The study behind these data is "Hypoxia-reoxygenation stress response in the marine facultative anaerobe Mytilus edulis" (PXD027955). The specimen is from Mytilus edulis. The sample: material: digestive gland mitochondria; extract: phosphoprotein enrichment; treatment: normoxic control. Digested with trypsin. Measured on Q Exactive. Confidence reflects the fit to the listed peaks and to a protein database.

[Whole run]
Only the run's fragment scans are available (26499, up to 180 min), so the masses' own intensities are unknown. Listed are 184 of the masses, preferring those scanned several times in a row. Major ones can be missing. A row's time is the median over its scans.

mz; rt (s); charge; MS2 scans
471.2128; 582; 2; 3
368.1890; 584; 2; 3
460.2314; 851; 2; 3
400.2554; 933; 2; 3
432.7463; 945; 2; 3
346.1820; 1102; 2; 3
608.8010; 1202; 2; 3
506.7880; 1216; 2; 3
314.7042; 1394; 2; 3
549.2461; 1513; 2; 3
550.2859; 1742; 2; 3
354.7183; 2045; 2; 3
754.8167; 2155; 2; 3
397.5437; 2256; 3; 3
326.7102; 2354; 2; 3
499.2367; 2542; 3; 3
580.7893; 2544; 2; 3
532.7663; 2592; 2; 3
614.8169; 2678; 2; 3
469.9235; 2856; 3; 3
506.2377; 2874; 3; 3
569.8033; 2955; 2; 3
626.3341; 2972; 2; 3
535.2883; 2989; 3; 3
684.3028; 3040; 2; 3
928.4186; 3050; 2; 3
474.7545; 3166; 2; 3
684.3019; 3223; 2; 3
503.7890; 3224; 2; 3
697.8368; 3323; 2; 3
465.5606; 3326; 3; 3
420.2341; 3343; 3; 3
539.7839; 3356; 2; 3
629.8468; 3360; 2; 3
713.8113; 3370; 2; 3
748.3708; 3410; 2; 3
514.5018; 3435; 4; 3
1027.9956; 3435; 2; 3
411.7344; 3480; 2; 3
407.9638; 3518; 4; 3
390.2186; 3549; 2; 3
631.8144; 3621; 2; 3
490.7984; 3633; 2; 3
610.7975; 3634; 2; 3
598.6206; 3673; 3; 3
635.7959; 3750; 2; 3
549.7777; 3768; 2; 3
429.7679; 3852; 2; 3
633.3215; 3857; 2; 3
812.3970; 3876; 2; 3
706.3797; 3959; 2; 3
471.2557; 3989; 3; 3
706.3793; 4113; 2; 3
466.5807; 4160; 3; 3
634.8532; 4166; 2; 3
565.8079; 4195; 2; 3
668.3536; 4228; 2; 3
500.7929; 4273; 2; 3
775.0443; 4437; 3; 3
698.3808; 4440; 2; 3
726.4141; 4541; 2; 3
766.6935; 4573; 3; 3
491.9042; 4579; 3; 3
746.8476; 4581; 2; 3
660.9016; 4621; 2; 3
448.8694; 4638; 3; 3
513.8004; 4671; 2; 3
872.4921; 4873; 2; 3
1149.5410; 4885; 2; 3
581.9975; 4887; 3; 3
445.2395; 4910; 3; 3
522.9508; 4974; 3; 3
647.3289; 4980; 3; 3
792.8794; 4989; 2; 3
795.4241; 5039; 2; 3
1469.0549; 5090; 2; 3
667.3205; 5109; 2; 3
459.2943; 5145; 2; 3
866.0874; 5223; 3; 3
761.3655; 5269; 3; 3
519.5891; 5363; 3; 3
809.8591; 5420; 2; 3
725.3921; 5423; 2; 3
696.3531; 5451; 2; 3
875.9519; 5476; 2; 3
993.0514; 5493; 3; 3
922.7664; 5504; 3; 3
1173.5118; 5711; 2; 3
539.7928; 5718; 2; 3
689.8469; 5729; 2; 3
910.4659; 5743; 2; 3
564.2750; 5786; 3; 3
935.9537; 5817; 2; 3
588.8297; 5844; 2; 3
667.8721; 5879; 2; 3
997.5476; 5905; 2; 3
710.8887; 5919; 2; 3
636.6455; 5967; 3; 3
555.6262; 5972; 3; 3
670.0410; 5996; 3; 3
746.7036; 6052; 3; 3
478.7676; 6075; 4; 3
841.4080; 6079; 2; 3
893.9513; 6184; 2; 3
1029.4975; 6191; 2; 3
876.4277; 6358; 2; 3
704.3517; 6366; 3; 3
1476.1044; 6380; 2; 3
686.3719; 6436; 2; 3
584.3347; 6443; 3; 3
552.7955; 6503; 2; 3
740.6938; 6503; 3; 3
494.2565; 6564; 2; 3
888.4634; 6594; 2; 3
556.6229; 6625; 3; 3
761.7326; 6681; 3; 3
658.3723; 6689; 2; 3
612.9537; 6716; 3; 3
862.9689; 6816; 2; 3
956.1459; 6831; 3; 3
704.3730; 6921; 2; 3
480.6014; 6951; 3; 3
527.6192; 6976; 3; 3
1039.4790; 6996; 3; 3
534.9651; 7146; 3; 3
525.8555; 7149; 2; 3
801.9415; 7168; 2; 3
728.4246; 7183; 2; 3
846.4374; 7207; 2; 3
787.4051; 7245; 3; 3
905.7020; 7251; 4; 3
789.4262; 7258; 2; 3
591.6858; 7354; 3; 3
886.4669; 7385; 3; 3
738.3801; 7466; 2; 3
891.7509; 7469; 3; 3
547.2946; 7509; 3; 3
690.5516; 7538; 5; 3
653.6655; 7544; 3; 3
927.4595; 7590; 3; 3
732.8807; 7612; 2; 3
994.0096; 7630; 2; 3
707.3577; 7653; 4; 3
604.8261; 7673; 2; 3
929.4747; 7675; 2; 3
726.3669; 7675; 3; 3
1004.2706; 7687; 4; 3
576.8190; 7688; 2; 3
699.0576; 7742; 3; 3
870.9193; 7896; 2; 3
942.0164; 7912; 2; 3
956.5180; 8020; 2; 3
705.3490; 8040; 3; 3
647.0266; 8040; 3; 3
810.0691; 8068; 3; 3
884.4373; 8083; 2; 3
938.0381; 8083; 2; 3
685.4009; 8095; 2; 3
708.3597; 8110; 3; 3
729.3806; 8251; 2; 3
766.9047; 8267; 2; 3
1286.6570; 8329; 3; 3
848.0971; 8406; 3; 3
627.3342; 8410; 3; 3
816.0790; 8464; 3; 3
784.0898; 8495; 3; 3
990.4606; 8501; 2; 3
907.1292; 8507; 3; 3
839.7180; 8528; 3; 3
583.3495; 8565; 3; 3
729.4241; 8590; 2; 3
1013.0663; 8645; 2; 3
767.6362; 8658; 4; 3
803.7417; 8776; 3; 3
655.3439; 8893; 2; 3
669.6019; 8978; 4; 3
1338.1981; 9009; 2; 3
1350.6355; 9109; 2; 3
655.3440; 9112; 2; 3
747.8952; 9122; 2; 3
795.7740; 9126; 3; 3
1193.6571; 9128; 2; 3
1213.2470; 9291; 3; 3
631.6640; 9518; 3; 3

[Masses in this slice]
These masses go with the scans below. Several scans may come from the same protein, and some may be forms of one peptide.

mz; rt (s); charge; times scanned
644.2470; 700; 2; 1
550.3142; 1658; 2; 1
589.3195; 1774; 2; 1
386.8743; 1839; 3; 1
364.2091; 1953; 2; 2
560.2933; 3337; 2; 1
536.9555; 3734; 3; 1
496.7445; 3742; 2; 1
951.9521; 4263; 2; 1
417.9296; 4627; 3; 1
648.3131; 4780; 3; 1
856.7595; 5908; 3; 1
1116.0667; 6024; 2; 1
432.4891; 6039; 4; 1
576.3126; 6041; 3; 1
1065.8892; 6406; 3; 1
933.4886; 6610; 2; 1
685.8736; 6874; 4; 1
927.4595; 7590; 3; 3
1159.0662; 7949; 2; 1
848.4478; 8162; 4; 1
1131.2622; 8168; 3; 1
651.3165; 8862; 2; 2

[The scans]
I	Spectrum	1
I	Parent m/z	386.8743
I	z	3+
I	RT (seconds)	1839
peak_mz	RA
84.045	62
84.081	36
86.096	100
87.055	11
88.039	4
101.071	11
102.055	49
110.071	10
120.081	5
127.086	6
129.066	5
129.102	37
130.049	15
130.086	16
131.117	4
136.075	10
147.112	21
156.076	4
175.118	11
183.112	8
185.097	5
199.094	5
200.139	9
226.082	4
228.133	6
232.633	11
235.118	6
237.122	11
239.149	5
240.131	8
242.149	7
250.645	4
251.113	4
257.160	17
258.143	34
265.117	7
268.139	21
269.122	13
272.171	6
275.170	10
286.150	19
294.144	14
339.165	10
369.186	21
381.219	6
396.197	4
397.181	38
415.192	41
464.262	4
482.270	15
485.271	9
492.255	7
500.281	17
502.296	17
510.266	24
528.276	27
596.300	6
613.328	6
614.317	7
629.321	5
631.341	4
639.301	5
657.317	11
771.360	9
Identified fragments: 147.112 (y1 +K); 275.170 (y2 +Q); 502.296 (y4 +NL); 631.341 (y5 +E); 286.150 (b2 +ER); 415.192 (b3 +E); 528.276 (b4 +L); 657.317 (b5 +E); 771.360 (b6 +N); 129.102 (y1-H2O); 130.086 (y1-NH3); 257.160 (y2-H2O); 258.143 (y2-NH3); 485.271 (y4-NH3); 613.328 (y5-H2O); 614.317 (y5-NH3); 268.139 (b2-H2O); 269.122 (b2-NH3); 397.181 (b3-H2O); 199.094 (b3-H2O^2); 510.266 (b4-H2O); 639.301 (b5-H2O); 102.055 (a1); 500.281 (a4); 629.321 (a5); 200.139 (int. NL-CO); 228.133 (int. NL); 242.149 (int. LQ); 84.045 (imm(E-H2O)); 84.081 (imm(K-NH3)); 86.096 (imm(L/I)); 87.055 (imm(N)); 101.071 (imm(Q))
Putative IDs: {"ERELENLQK": "very high"}

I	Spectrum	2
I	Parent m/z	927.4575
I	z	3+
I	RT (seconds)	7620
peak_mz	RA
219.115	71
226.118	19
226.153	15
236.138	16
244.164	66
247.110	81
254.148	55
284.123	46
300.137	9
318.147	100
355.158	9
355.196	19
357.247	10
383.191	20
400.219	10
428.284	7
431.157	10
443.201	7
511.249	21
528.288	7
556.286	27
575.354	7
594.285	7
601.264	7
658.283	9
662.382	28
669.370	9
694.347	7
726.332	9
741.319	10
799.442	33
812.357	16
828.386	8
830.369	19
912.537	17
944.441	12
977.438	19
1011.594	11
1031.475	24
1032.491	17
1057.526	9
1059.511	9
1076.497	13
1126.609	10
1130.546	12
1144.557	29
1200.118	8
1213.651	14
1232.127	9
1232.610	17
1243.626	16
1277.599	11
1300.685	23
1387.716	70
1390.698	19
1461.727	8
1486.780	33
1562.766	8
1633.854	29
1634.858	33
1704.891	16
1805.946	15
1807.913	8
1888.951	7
Identified fragments: 244.164 (y2 +PK); 357.247 (y3 +L); 428.284 (y4 +A); 575.354 (y5 +F); 662.382 (y6 +S); 799.442 (y7 +H); 400.219 (y7^2); 912.537 (y8 +L); 1011.594 (y9 +V); 1126.609 (y10 +D); 1213.651 (y11 +S); 1300.685 (y12 +S); 1387.716 (y13 +S); 1486.780 (y14 +V); 1633.854 (y15 +F); 1704.891 (y16 +A); 1805.946 (y17 +T); 247.110 (b2 +M[Oxidation]V); 318.147 (b3 +A); 601.264 (b6 +PAD); 828.386 (b8 +VQ); 226.153 (y2-H2O); 1032.491 (y19-NH3^2); 254.148 (b3-CH4SO); 300.137 (b3-H2O); 219.115 (a2); 284.123 (int. PAD); 355.158 (int. APAD); 383.191 (int. PADV); 443.201 (int. HSFA); 511.249 (int. PADVQ); 658.283 (int. PADVQM[Oxidation]); 1634.858 (y15 isotope)
Putative IDs: {"M[Oxidation]VAPADVQM[Oxidation]TAFVSSSDVLHSFALPK": "very high"}

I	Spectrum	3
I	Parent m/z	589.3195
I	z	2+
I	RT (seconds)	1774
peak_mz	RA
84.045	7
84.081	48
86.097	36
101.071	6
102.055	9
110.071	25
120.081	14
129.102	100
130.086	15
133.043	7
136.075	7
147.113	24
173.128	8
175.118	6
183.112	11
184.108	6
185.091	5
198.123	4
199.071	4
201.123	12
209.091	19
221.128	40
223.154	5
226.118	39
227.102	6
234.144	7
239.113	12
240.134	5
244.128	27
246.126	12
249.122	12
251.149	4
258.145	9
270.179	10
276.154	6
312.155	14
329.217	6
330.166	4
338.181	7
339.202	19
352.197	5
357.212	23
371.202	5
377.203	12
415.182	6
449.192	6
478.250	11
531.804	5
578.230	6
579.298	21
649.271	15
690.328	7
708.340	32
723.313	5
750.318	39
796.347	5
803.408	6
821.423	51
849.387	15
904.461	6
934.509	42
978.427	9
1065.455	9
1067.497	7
Identified fragments: 147.113 (y1 +K); 276.154 (y2 +E); 377.203 (y3 +T); 478.250 (y4 +T); 579.298 (y5 +T); 708.340 (y6 +E); 821.423 (y7 +I); 934.509 (y8 +L); 531.804 (y9^2 +K); 244.128 (b2 +DK); 357.212 (b3 +L); 129.102 (y1-H2O); 130.086 (y1-NH3); 258.145 (y2-H2O); 690.328 (y6-H2O); 803.408 (y7-H2O); 226.118 (b2-H2O); 227.102 (b2-NH3); 339.202 (b3-H2O); 329.217 (a3); 84.045 (imm(E-H2O)); 84.081 (imm(K-NH3)); 86.097 (imm(L/I)); 102.055 (imm(E))
Putative IDs: {"DKLIETTTEK": "very high"}

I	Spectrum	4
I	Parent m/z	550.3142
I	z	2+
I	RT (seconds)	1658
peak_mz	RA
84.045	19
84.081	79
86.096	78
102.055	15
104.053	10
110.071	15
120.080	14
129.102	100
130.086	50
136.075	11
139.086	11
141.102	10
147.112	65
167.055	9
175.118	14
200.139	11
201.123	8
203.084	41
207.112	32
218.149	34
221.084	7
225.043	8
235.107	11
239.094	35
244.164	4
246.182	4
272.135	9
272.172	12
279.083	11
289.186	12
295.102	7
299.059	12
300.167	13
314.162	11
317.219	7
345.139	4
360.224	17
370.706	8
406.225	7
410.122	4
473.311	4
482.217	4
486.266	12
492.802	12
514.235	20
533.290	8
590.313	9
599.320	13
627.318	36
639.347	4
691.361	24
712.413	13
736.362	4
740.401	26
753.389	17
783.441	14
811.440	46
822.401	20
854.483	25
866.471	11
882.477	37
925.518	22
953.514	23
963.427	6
Identified fragments: 147.112 (y1 +K); 218.149 (y2 +A); 289.186 (y3 +A); 360.224 (y4 +A); 473.311 (y5 +I); 492.802 (y9^2); 272.135 (b2 +DR); 514.235 (b4 +QN); 627.318 (b5 +I); 314.162 (b5^2); 740.401 (b6 +I); 370.706 (b6^2); 811.440 (b7 +A); 406.225 (b7^2); 882.477 (b8 +A); 953.514 (b9 +A); 129.102 (y1-H2O); 130.086 (y1-NH3); 200.139 (y2-H2O); 201.123 (y2-NH3); 712.413 (a6); 783.441 (a7); 854.483 (a8); 925.518 (a9); 84.045 (imm(Q-NH3)); 84.081 (imm(K-NH3)); 86.096 (imm(L/I))
Putative IDs: {"DRQNIIAAAK": "very high"}
Further peaks fit a co-eluting peptide: M[Oxidation]MMTSGEAVK (2+, m/z 550.74): 246.182 (y2); 279.083 (b2); 317.219 (y3); 410.122 (b3); 590.313 (y6); 691.361 (y7); 822.401 (y8)

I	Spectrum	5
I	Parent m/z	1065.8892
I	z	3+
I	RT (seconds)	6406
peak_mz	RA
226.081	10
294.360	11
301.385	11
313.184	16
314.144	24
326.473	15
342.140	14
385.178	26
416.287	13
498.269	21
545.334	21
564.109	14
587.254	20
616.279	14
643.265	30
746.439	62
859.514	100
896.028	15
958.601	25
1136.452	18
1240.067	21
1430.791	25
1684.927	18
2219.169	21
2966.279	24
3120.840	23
Identified fragments: 416.287 (y4); 746.439 (y8); 859.514 (y9 +L); 958.601 (y10 +V); 1684.927 (y17); 314.144 (b3 +ANQ); 385.178 (b4 +A); 498.269 (b5 +I); 313.184 (int. QAI)
Putative IDs: {"ANQAIQLAC[Carbamidomethyl]QNLANPASSQQQVLSAATVVAK with an M+1 precursor": "low", "ANQAIQLAC[Carbamidomethyl]QN[Deamidated]LANPASSQQQVLSAATVVAK": "very low", "ANQAIQLAC[Carbamidomethyl]QNLAN[Deamidated]PASSQQQVLSAATVVAK": "very low"}
The extra dalton could be deamidation or an isotope peak.

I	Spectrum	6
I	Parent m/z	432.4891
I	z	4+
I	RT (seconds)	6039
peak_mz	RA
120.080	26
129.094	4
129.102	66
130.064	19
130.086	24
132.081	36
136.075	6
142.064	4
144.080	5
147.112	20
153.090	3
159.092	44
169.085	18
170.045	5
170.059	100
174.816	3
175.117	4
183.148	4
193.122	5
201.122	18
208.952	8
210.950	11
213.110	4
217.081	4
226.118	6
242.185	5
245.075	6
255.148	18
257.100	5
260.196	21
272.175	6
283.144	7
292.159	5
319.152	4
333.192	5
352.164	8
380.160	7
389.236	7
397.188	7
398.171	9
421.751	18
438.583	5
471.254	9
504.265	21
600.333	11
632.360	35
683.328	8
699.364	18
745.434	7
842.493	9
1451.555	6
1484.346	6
Identified fragments: 147.112 (y1 +K); 260.196 (y2 +L); 389.236 (y3 +E); 504.265 (y4 +D); 632.360 (y5 +K); 745.434 (y6 +L); 842.493 (y7 +P); 421.751 (y7^2); 600.333 (y10^2 +KDN); 129.102 (y1-H2O); 130.086 (y1-NH3); 242.185 (y2-H2O); 397.188 (b3-H2O); 272.175 (a2); 471.254 (int. LKDN); 159.092 (imm(W))
Putative IDs: {"WLDLKDNPLKDELK": "very high"}

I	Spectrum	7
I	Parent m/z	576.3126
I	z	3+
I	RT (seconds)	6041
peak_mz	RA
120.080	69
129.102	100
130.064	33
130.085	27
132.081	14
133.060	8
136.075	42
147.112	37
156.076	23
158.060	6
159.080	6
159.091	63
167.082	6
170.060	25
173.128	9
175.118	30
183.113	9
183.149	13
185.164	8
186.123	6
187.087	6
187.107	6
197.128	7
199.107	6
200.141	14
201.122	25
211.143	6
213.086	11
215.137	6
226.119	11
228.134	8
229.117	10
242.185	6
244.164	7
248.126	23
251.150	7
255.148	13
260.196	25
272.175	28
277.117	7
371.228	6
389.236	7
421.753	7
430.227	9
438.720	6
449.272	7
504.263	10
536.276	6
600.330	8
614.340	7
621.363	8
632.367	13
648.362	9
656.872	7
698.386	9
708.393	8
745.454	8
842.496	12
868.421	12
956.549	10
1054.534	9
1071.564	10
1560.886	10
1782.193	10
Same neutral mass as scan 6, at another charge and at about the same time. Recurring here: scan 6's y1, y2, y3, y4, y5, y7, y7^2 and y10^2.
Identified fragments: 147.112 (y1 +K); 260.196 (y2 +L); 389.236 (y3 +E); 504.263 (y4 +D); 632.367 (y5 +K); 745.454 (y6 +L); 842.496 (y7 +P); 421.753 (y7^2); 956.549 (y8 +N); 1071.564 (y9 +D); 600.330 (y10^2 +K); 656.872 (y11^2 +L); 129.102 (y1-H2O); 130.085 (y1-NH3); 242.185 (y2-H2O); 371.228 (y3-H2O); 614.340 (y5-H2O); 1054.534 (y9-NH3); 648.362 (y11-NH3^2); 868.421 (b7-NH3); 272.175 (a2); 159.091 (imm(W))
Putative IDs: {"WLDLKDNPLKDELK": "high"}

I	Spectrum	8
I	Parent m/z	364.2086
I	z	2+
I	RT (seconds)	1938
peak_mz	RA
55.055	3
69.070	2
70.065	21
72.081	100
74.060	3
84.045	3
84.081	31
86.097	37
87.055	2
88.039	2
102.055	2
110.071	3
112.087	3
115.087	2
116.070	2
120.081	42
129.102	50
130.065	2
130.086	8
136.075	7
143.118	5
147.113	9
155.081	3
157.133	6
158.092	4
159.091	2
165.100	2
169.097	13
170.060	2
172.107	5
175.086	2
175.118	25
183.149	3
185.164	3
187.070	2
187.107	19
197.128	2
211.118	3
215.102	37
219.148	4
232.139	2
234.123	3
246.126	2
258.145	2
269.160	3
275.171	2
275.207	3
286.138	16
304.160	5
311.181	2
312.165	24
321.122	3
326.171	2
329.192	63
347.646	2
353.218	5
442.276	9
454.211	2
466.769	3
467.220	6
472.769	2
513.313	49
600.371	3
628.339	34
Identified fragments: 175.118 (y1 +R); 232.139 (y2 +G); 329.192 (y3 +P); 442.276 (y4 +I); 513.313 (y5 +A); 628.339 (y6 +D); 215.102 (b2 +VD); 286.138 (b3 +A); 158.092 (y1-NH3); 311.181 (y3-H2O); 312.165 (y3-NH3); 187.107 (a2); 258.145 (a3); 155.081 (int. PG); 187.070 (int. DA); 70.065 (imm(P)); 72.081 (imm(V)); 86.097 (imm(L/I)); 88.039 (imm(D)); 112.087 (imm(R-NH3))
Putative IDs: {"VDAIPGR": "very high"}

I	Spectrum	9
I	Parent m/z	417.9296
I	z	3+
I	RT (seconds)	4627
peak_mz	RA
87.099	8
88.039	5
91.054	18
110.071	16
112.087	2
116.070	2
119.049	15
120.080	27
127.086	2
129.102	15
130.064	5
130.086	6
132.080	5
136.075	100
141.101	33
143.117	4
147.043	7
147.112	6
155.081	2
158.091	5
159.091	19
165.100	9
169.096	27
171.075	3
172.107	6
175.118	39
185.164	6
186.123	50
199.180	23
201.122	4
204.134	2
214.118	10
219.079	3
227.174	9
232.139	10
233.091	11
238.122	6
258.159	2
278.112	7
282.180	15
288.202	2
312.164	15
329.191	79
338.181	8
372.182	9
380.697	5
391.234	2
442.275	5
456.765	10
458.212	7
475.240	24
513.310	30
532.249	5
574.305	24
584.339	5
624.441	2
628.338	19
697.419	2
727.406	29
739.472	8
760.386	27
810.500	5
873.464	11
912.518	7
Relative to scan 8, the neutral mass is about 524.36 Da heavier. The peaks in common include scan 8's y1, y2, y3, y4, y5 and y6. Shifted by that mass: that scan's b2 to 739.472 (b6 here), b3 to 810.500 (b7 here).
Identified fragments: 175.118 (y1 +R); 232.139 (y2 +G); 329.191 (y3 +P); 165.100 (y3^2); 442.275 (y4 +I); 513.310 (y5 +A); 628.338 (y6 +D); 727.406 (y7 +V); 912.518 (y8 +K[Carbamidomethyl]); 456.765 (y8^2); 227.174 (b2 +LL); 624.441 (b5 +IK[Carbamidomethyl]V); 739.472 (b6 +D); 810.500 (b7 +A); 158.091 (y1-NH3); 312.164 (y3-NH3); 199.180 (a2); 282.180 (int. AIP); 88.039 (imm(D)); 112.087 (imm(R-NH3))
Putative IDs: {"LLIK[Carbamidomethyl]VDAIPGR": "high"}

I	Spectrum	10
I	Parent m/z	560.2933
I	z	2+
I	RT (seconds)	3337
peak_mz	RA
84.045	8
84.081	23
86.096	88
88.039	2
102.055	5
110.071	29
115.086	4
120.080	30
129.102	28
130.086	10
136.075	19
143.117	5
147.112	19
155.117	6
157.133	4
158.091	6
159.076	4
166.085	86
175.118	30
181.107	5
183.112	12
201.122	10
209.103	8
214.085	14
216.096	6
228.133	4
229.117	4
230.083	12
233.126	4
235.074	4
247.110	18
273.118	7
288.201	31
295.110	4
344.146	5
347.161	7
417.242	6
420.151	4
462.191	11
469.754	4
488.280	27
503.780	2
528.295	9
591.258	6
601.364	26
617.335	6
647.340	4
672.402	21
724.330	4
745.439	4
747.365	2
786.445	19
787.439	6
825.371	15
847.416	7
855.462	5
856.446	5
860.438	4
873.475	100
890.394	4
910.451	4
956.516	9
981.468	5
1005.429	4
Identified fragments: 175.118 (y1 +R); 288.201 (y2 +L); 417.242 (y3 +E); 488.280 (y4 +A); 601.364 (y5 +L); 672.402 (y6 +A); 786.445 (y7 +N); 873.475 (y8 +S); 247.110 (b2 +VM[Oxidation]); 158.091 (y1-NH3); 855.462 (y8-H2O); 856.446 (y8-NH3); 956.516 (y9-CH4SO); 183.112 (b2-CH4SO); 528.295 (precursor-CH4SO^2); 235.074 (int. M[Oxidation]S); 273.118 (int. SNA); 420.151 (int. M[Oxidation]SNA); 84.045 (imm(E-H2O)); 86.096 (imm(L/I)); 102.055 (imm(E))
Putative IDs: {"VM[Oxidation]SNALAELR": "very high"}

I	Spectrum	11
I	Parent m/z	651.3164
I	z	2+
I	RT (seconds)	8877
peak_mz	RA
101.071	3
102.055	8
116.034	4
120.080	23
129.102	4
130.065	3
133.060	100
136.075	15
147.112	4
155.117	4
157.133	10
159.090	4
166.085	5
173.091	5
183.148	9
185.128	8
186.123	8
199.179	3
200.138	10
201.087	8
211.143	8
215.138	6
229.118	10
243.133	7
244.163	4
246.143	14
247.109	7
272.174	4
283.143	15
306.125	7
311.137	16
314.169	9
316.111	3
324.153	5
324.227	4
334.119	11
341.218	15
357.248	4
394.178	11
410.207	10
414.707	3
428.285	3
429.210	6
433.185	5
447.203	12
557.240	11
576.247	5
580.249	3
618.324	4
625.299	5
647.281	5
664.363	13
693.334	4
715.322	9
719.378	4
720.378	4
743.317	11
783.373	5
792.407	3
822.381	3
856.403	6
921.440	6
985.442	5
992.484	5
Identified fragments: 133.060 (y1 +N); 246.143 (y2 +L); 311.137 (b2 +YF); 410.207 (b3 +V); 557.240 (b4 +M[Oxidation]); 743.317 (b5 +W); 856.403 (b6 +L); 985.442 (b7 +E); 116.034 (y1-NH3); 229.118 (y2-NH3); 792.407 (b6-CH4SO); 921.440 (b7-CH4SO); 992.484 (b8-CH4SO); 283.143 (a2); 715.322 (a5); 157.133 (int. AL-CO); 173.091 (int. EA-CO); 185.128 (int. AL); 201.087 (int. EA); 215.138 (int. LE-CO); 243.133 (int. LE); 247.109 (int. VM[Oxidation]); 306.125 (int. M[Oxidation]W-CO); 314.169 (int. LEA); 334.119 (int. M[Oxidation]W); 394.178 (int. FVM[Oxidation]); 429.210 (int. WLE); 433.185 (int. VM[Oxidation]W); 447.203 (int. M[Oxidation]WL); 576.247 (int. M[Oxidation]WLE); 102.055 (imm(E)); 120.080 (imm(F)); 136.075 (imm(Y)); 159.090 (imm(W))
Putative IDs: {"YFVM[Oxidation]WLEALN": "very high"}

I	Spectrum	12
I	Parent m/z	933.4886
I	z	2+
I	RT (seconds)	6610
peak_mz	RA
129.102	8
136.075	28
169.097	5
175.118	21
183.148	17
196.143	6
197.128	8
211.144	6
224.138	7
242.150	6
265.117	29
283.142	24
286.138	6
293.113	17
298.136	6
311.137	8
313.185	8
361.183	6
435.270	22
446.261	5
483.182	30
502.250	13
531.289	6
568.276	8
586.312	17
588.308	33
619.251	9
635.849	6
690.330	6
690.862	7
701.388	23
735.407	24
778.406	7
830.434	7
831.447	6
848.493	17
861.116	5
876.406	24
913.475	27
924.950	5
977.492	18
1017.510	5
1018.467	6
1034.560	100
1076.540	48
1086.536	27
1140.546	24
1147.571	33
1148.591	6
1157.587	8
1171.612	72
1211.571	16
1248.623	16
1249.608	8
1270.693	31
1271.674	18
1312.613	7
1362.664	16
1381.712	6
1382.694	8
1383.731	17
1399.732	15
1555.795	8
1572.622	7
Identified fragments: 175.118 (y1 +R); 435.270 (y3 +LF); 735.407 (y6 +GKD); 848.493 (y7 +L); 1034.560 (y9 +GE); 1171.612 (y10 +H); 586.312 (y10^2); 1270.693 (y11 +V); 635.849 (y11^2); 1555.795 (y14 +GDI); 778.406 (y14^2); 311.137 (b2 +YF); 483.182 (b4 +GD); 1018.467 (b9); 283.142 (a2); 924.950 (precursor-NH3^2); 286.138 (int. GDI); 136.075 (imm(Y))
Putative IDs: {"YFGDIVHGELGKDLFR": "high"}

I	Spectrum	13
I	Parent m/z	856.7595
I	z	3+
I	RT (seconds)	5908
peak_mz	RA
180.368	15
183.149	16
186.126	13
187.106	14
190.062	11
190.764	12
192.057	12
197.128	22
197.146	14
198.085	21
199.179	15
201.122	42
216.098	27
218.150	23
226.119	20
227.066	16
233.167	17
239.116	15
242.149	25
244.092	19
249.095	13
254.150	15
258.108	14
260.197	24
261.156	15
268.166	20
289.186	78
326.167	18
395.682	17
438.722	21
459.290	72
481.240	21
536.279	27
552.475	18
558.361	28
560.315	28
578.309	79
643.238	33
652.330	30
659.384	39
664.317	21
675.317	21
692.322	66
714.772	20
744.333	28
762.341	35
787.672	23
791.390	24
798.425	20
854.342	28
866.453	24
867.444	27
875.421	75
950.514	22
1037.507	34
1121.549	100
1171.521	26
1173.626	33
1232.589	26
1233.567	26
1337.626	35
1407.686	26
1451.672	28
Identified fragments: 218.150 (y2 +AK); 289.186 (y3 +A); 459.290 (y5 +GI); 558.361 (y6 +V); 1121.549 (y11); 1337.626 (y13 +SQ[Deamidated]); 201.122 (b2 +TV); 762.341 (b8); 875.421 (b9 +L); 1232.589 (y12-H2O); 1233.567 (y12-NH3); 744.333 (b8-H2O); 198.085 (int. GSA-H2O); 216.098 (int. GSA); 242.149 (int. GIA)
Putative IDs: {"TVGSAM[Oxidation]AQLLTAASQ[Deamidated]GNDNYVGIAAK": "low", "TVGSAM[Oxidation]AQLLTAASQGNDNYVGIAAK with an M+1 precursor": "very low", "TVGSAM[Oxidation]AQLLTAASQGN[Deamidated]DNYVGIAAK": "very low", "TVGSAM[Oxidation]AQLLTAASQGNDN[Deamidated]YVGIAAK": "very low"}
The extra dalton could be deamidation or an isotope peak.

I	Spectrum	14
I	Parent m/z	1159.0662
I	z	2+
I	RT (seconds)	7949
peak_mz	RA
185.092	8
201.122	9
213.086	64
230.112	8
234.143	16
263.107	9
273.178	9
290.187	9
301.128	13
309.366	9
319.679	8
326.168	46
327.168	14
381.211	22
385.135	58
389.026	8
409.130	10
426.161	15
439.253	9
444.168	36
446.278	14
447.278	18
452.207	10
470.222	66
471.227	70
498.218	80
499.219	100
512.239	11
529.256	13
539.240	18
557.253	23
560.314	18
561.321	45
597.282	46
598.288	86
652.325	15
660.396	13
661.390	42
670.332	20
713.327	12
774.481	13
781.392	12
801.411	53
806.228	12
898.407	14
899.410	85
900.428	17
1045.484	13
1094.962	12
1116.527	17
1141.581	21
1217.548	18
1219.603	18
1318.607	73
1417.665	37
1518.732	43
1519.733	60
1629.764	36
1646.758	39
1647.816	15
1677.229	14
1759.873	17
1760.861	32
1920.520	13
Identified fragments: 234.143 (y2 +SK); 381.211 (y3 +F); 801.411 (y7); 1045.484 (y9 +ED); 1116.527 (y10 +A); 1217.548 (y11 +T); 1318.607 (y12 +T); 1417.665 (y13 +V); 1518.732 (y14 +T); 1646.758 (y15 +Q); 1759.873 (y16 +L); 444.168 (b5); 557.253 (b6 +I); 670.332 (b7 +L); 898.407 (y8-H2O); 899.410 (y8-NH3); 1629.764 (y15-NH3); 426.161 (b5-H2O); 539.240 (b6-H2O); 652.325 (b7-H2O); 529.256 (a6); 326.168 (int. PDI); 439.253 (int. PDIL); 1519.733 (y14 isotope)
Putative IDs: {"SGSPDILQTVTTAEDGSYIFSK with an M+1 precursor": "very high"}

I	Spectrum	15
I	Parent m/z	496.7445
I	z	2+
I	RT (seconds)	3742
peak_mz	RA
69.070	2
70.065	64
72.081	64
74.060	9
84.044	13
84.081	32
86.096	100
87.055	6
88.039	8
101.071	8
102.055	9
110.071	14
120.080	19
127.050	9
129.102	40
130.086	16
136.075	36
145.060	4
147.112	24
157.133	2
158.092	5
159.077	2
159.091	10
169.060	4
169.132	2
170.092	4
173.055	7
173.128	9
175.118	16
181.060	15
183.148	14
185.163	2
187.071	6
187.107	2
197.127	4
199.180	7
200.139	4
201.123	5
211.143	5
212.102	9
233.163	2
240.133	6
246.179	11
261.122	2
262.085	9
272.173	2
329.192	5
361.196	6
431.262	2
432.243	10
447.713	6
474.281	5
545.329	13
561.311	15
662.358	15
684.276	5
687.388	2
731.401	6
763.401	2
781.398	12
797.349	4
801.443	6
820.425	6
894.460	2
Identified fragments: 175.118 (y1 +R); 361.196 (y2 +W); 474.281 (y3 +L); 561.311 (y4 +S); 662.358 (y5 +T); 763.401 (y6 +T); 820.425 (y7 +G); 173.055 (b2 +GD); 158.092 (y1-NH3); 145.060 (a2); 74.060 (imm(T)); 86.096 (imm(L/I)); 88.039 (imm(D)); 159.091 (imm(W))
Putative IDs: {"GDGTTSLWR": "very high"}

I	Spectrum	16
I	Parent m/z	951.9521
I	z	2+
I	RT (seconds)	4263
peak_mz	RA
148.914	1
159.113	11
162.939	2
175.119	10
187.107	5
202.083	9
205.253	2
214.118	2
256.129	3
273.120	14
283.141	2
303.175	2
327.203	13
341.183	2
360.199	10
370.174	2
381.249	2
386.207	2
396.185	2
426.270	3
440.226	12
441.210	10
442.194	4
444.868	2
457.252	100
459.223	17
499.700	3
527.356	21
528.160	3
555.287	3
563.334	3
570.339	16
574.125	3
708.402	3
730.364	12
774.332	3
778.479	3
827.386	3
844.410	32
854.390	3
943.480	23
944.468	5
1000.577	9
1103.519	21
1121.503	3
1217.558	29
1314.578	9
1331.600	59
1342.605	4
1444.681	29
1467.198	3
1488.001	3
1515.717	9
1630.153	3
Identified fragments: 175.119 (y1 +R); 303.175 (y2 +Q); 360.199 (y3 +G); 457.252 (y4 +P); 570.339 (y5 +L); 730.364 (y6 +C[Carbamidomethyl]); 844.410 (y7 +N); 943.480 (y8 +V); 1103.519 (y9 +C[Carbamidomethyl]); 1217.558 (y10 +N); 1331.600 (y11 +N); 1444.681 (y12 +L); 1515.717 (y13 +A); 187.107 (b2 +SV); 459.223 (b5 +SNA); 440.226 (y4-NH3); 827.386 (y7-NH3); 1314.578 (y11-NH3); 256.129 (b3-H2O); 370.174 (b4-H2O); 441.210 (b5-H2O); 442.194 (b5-NH3); 555.287 (b6-NH3); 159.113 (a2); 202.083 (int. SN); 214.118 (int. VN); 273.120 (int. SNA); 283.141 (int. PGQ); 386.207 (int. SNAL)
Putative IDs: {"SVSNALNNC[Carbamidomethyl]VNC[Carbamidomethyl]LPGQR": "very high"}

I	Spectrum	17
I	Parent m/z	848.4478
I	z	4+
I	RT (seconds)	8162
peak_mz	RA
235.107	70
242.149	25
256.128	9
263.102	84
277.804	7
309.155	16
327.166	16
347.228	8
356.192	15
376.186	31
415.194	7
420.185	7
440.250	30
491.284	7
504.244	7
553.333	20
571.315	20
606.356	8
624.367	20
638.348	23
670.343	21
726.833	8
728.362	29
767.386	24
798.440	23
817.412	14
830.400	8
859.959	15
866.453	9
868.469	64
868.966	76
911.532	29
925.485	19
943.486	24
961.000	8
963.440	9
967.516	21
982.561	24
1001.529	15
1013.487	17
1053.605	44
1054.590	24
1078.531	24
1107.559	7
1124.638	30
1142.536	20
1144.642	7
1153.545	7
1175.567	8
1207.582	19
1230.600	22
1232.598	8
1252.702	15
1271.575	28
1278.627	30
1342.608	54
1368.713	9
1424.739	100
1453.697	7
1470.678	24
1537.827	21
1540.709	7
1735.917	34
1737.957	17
Identified fragments: 347.228 (y3 +TVK); 571.315 (y5 +SH); 798.440 (y7 +NL); 911.532 (y8 +L); 982.561 (y9 +A); 1053.605 (y10 +A); 1124.638 (y11 +A); 1252.702 (y12 +Q); 1424.739 (y14 +GD); 1537.827 (y15 +I); 1735.917 (y17 +PT); 868.469 (y17^2); 925.485 (y18^2 +N); 961.000 (y19^2 +A); 263.102 (b2 +DF); 376.186 (b3 +I); 504.244 (b4 +Q); 830.400 (b8); 943.486 (b9 +L); 859.959 (y17-NH3^2); 235.107 (a2); 242.149 (int. IQ); 256.128 (int. PAS); 327.166 (int. PASA); 440.250 (int. PASAL); 553.333 (int. PASALI); 868.966 (y17^2 isotope)
Putative IDs: {"DFIQPASALIAASNAANPTIGDQAAALNLSHTVK": "very high"}
Further peaks fit a co-eluting peptide: NIQAEEM[Oxidation]VEFSSGLK (2+, m/z 849.41): 356.192 (b3); 491.284 (y5); 638.348 (y6); 767.386 (y7); 866.453 (y8); 1013.487 (y9); 1142.536 (y10); 1271.575 (y11); 1342.608 (y12); 1470.678 (y13)

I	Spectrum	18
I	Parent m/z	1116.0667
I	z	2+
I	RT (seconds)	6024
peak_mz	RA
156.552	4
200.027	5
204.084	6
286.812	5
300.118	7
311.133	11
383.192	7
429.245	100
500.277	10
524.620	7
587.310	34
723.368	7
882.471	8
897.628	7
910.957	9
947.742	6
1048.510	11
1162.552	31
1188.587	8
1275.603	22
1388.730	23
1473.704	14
Identified fragments: 429.245 (y4); 500.277 (y5 +A); 587.310 (y6 +S); 1048.510 (y10); 1162.552 (y11 +N); 1388.730 (y13 +LI); 383.192 (b4-H2O)
Putative IDs: {"AVTESINQLINTC[Carbamidomethyl]TVSAPGQK": "high"}

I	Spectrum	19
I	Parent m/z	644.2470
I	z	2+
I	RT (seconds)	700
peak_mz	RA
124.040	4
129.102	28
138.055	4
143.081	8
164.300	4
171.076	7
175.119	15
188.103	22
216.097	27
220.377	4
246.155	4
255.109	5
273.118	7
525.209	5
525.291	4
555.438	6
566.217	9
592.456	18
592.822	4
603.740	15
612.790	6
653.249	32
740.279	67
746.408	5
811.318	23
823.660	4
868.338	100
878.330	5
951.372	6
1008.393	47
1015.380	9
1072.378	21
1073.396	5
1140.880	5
Identified fragments: 175.119 (y1 +R); 246.155 (y2 +A); 566.217 (y4 +C[Carbamidomethyl]C[Carbamidomethyl]); 653.249 (y5 +S); 740.279 (y6 +S); 811.318 (y7 +A); 868.338 (y8 +G); 1015.380 (y9 +M[Oxidation]); 216.097 (b2 +NT); 273.118 (b3 +G); 951.372 (y9-CH4SO); 1008.393 (y10-CH4SO); 255.109 (b3-H2O); 188.103 (a2)
Putative IDs: {"NTGM[Oxidation]GASSC[Carbamidomethyl]C[Carbamidomethyl]AR": "very high"}

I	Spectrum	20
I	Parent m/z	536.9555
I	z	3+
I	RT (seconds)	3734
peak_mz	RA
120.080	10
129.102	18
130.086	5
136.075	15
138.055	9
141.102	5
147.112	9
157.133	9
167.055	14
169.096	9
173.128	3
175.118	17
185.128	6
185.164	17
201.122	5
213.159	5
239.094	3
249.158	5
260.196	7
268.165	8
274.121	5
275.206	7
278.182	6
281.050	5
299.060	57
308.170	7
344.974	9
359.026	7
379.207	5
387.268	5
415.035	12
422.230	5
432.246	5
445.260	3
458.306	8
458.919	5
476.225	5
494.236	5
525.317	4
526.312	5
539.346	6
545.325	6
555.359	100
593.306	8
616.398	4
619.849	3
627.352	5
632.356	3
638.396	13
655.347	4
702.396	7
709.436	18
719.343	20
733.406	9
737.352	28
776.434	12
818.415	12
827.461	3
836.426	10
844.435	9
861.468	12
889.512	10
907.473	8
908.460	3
Identified fragments: 175.118 (y1 +R); 387.268 (y3 +VL); 458.306 (y4 +A); 555.359 (y5 +P); 278.182 (y5^2); 702.396 (y6 +M[Oxidation]); 308.170 (b3 +IGH); 379.207 (b4 +A); 494.236 (b5 +D); 593.306 (b6 +V); 737.352 (b8 +GS); 836.426 (b9 +V); 907.473 (b10 +A); 638.396 (y6-CH4SO); 709.436 (y7-CH4SO); 476.225 (b5-H2O); 719.343 (b8-H2O); 818.415 (b9-H2O); 268.165 (int. PAV)
Putative IDs: {"IGHADVGSVAM[Oxidation]PAVLR": "very high"}

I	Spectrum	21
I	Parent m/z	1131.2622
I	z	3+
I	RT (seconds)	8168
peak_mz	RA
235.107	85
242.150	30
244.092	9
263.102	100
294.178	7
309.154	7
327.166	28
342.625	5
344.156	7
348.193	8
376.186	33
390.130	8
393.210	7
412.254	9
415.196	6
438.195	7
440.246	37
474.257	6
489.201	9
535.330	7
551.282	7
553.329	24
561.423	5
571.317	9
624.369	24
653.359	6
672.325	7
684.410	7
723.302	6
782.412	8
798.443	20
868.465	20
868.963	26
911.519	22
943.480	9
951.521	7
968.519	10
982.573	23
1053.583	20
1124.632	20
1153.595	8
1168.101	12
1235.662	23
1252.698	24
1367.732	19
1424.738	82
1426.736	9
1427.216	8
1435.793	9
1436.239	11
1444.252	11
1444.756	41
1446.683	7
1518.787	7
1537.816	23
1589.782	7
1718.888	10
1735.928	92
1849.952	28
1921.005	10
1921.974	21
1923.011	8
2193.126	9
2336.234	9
Identified fragments: 571.317 (y5); 684.410 (y6 +L); 798.443 (y7 +N); 911.519 (y8 +L); 982.573 (y9 +A); 1124.632 (y11 +AA); 1252.698 (y12 +Q); 1367.732 (y13 +D); 1424.738 (y14 +G); 1537.816 (y15 +I); 1735.928 (y17 +PT); 868.465 (y17^2); 1849.952 (y18 +N); 1921.005 (y19 +A); 2193.126 (y22 +SNA); 1168.101 (y24^2 +AA); 1444.252 (y30^2); 263.102 (b2 +DF); 376.186 (b3 +I); 672.325 (b6 +QPA); 943.480 (b9 +SAL); 1235.662 (y12-NH3); 1718.888 (y17-NH3); 235.107 (a2); 348.193 (a3); 242.150 (int. IQ); 244.092 (int. DQ); 327.166 (int. PASA); 344.156 (int. AASN); 412.254 (int. ALNL); 440.246 (int. PASAL); 553.329 (int. PASALI); 868.963 (y17^2 isotope); 1444.756 (y30^2 isotope)
Putative IDs: {"DFIQPASALIAASNAANPTIGDQAAALNLSHTVK with an M+1 precursor": "very high"}

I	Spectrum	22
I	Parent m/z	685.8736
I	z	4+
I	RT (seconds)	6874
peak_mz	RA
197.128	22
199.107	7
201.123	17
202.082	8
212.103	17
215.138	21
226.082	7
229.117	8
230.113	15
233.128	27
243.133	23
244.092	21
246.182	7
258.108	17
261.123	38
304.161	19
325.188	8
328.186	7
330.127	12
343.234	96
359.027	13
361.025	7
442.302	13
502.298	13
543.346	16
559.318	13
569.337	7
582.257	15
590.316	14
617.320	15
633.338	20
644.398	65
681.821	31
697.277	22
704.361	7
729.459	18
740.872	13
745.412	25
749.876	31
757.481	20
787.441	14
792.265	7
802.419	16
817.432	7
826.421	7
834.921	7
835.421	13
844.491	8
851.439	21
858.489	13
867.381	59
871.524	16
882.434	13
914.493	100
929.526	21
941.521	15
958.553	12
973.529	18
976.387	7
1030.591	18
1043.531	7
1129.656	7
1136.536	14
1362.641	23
Identified fragments: 246.182 (y2 +VK); 343.234 (y3 +P); 442.302 (y4 +V); 543.346 (y5 +T); 644.398 (y6 +T); 757.481 (y7 +L); 871.524 (y8 +N); 958.553 (y9 +S); 244.092 (b2 +EN); 749.876 (b13^2); 834.921 (b15^2 +LG); 941.521 (y9-NH3); 226.082 (b2-H2O); 740.872 (b13-H2O^2); 826.421 (b15-NH3^2); 835.421 (b15^2 isotope)
Putative IDs: {"ENLKDKLEGNELDLGLSNLTTVPVK with an M+1 precursor": "high"}

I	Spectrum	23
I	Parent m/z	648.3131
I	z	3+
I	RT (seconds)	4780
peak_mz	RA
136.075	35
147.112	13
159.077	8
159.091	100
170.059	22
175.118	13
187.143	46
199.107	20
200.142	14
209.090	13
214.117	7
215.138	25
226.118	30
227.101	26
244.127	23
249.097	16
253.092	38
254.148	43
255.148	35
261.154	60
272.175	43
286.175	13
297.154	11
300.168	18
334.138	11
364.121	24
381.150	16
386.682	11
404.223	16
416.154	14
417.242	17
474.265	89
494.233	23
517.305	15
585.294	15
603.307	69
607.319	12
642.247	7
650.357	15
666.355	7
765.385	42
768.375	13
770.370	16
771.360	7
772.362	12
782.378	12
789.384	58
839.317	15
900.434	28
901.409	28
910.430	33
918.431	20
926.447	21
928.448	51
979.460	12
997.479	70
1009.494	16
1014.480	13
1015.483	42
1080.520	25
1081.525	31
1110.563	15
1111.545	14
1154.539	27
Identified fragments: 147.112 (y1 +K); 261.154 (y2 +N); 417.242 (y4 +GV); 474.265 (y5 +G); 603.307 (y6 +E); 789.384 (y7 +W); 918.431 (y8 +E); 1015.483 (y9 +P); 159.077 (b2 +GT); 650.357 (b6); 765.385 (b7 +D); 928.448 (b8 +Y); 1154.539 (b10 +PE); 244.127 (y2-NH3); 585.294 (y6-H2O); 772.362 (y7-NH3); 386.682 (y7-NH3^2); 901.409 (y8-NH3); 997.479 (y9-H2O); 254.148 (b3-H2O); 910.430 (b8-H2O); 187.143 (int. TL-CO); 199.107 (int. PE-CO); 209.090 (int. PE-H2O); 214.117 (int. VN); 215.138 (int. TL); 227.101 (int. PE); 253.092 (int. HD); 381.150 (int. QHD); 416.154 (int. HDY); 494.233 (int. LQHD); 136.075 (imm(Y)); 159.091 (imm(W))
Putative IDs: {"GTLLQHDYPEWEGGVNK": "very high"}

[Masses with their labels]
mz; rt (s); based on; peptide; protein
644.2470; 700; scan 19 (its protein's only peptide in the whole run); NTGM[Oxidation]GASSC[Carbamidomethyl]C[Carbamidomethyl]AR; SLC22A4_5 (A0A8S3SW47) (rests on one peptide)
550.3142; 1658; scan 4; DRQNIIAAAK; TLN (A0A8S3Q0V7)
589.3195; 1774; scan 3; DKLIETTTEK; TLN (A0A8S3Q0V7)
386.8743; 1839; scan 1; ERELENLQK; Leucine-rich repeat-containing protein 59 (A0A8S3SCM0)
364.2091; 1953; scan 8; VDAIPGR; COII
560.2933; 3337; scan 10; VM[Oxidation]SNALAELR; TLN (A0A8S3Q0V7)
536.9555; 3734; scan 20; IGHADVGSVAM[Oxidation]PAVLR; TLN (A0A8S3Q0V7)
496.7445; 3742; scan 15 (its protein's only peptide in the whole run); GDGTTSLWR; SNX4 (A0A8S3UIU9) (rests on one peptide)
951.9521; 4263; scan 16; SVSNALNNC[Carbamidomethyl]VNC[Carbamidomethyl]LPGQR; TLN (A0A8S3Q0V7)
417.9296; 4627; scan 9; LLIK[Carbamidomethyl]VDAIPGR; COII
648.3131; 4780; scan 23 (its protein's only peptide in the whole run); GTLLQHDYPEWEGGVNK; phytanoyl-CoA dioxygenase (A0A8S3UQ27) (rests on one peptide)
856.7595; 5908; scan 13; TVGSAM[Oxidation]AQLLTAASQ[Deamidated]GNDNYVGIAAK (uncertain); TLN (A0A8S3Q0V7)
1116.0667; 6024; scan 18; AVTESINQLINTC[Carbamidomethyl]TVSAPGQK; TLN (A0A8S3Q0V7)
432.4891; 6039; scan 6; WLDLKDNPLKDELK; Leucine-rich repeat-containing protein 59 (A0A8S3SCM0)
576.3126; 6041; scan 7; WLDLKDNPLKDELK; Leucine-rich repeat-containing protein 59 (A0A8S3SCM0)
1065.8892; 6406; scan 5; ANQAIQLAC[Carbamidomethyl]QNLANPASSQQQVLSAATVVAK with an M+1 precursor (uncertain); TLN (A0A8S3Q0V7), if the peptide is right
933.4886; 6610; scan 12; YFGDIVHGELGKDLFR; COII
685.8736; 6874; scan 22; ENLKDKLEGNELDLGLSNLTTVPVK with an M+1 precursor; Leucine-rich repeat-containing protein 59 (A0A8S3SCM0)
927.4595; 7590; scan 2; M[Oxidation]VAPADVQM[Oxidation]TAFVSSSDVLHSFALPK; COII
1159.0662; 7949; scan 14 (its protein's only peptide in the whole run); SGSPDILQTVTTAEDGSYIFSK with an M+1 precursor; Nodal modulator 3,Nodal modulator 1,Nodal modulator 2 (A0A8S3RPJ4) (rests on one peptide)
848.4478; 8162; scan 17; DFIQPASALIAASNAANPTIGDQAAALNLSHTVK; TLN (A0A8S3Q0V7)
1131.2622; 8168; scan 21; DFIQPASALIAASNAANPTIGDQAAALNLSHTVK with an M+1 precursor; TLN (A0A8S3Q0V7)
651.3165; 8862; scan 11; YFVM[Oxidation]WLEALN; COII

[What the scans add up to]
- Scans 1, 6, 7 and 22: 3 peptides of Leucine-rich repeat-containing protein 59 (MEDL_29533, A0A8S3SCM0). These scans cover residues 4-28, 107-120 and 161-169 of its 291 residues.
- Scans 2, 8, 9, 11 and 12: 5 peptides of Cytochrome c oxidase subunit 2 (COII, Q00227). These scans cover residues 8-23, 157-193 and 233-242 of its 242 residues.
- Scans 3, 4, 10, 13, 16, 17, 18, 20 and 21: 8 peptides of TLN (MEDL_3174, A0A8S3Q0V7). These scans cover residues 36-45, 389-404, 590-599, 886-929, 991-1016, 1085-1101 and 1235-1255 of its 1574 residues. Scan 5 may belong here too.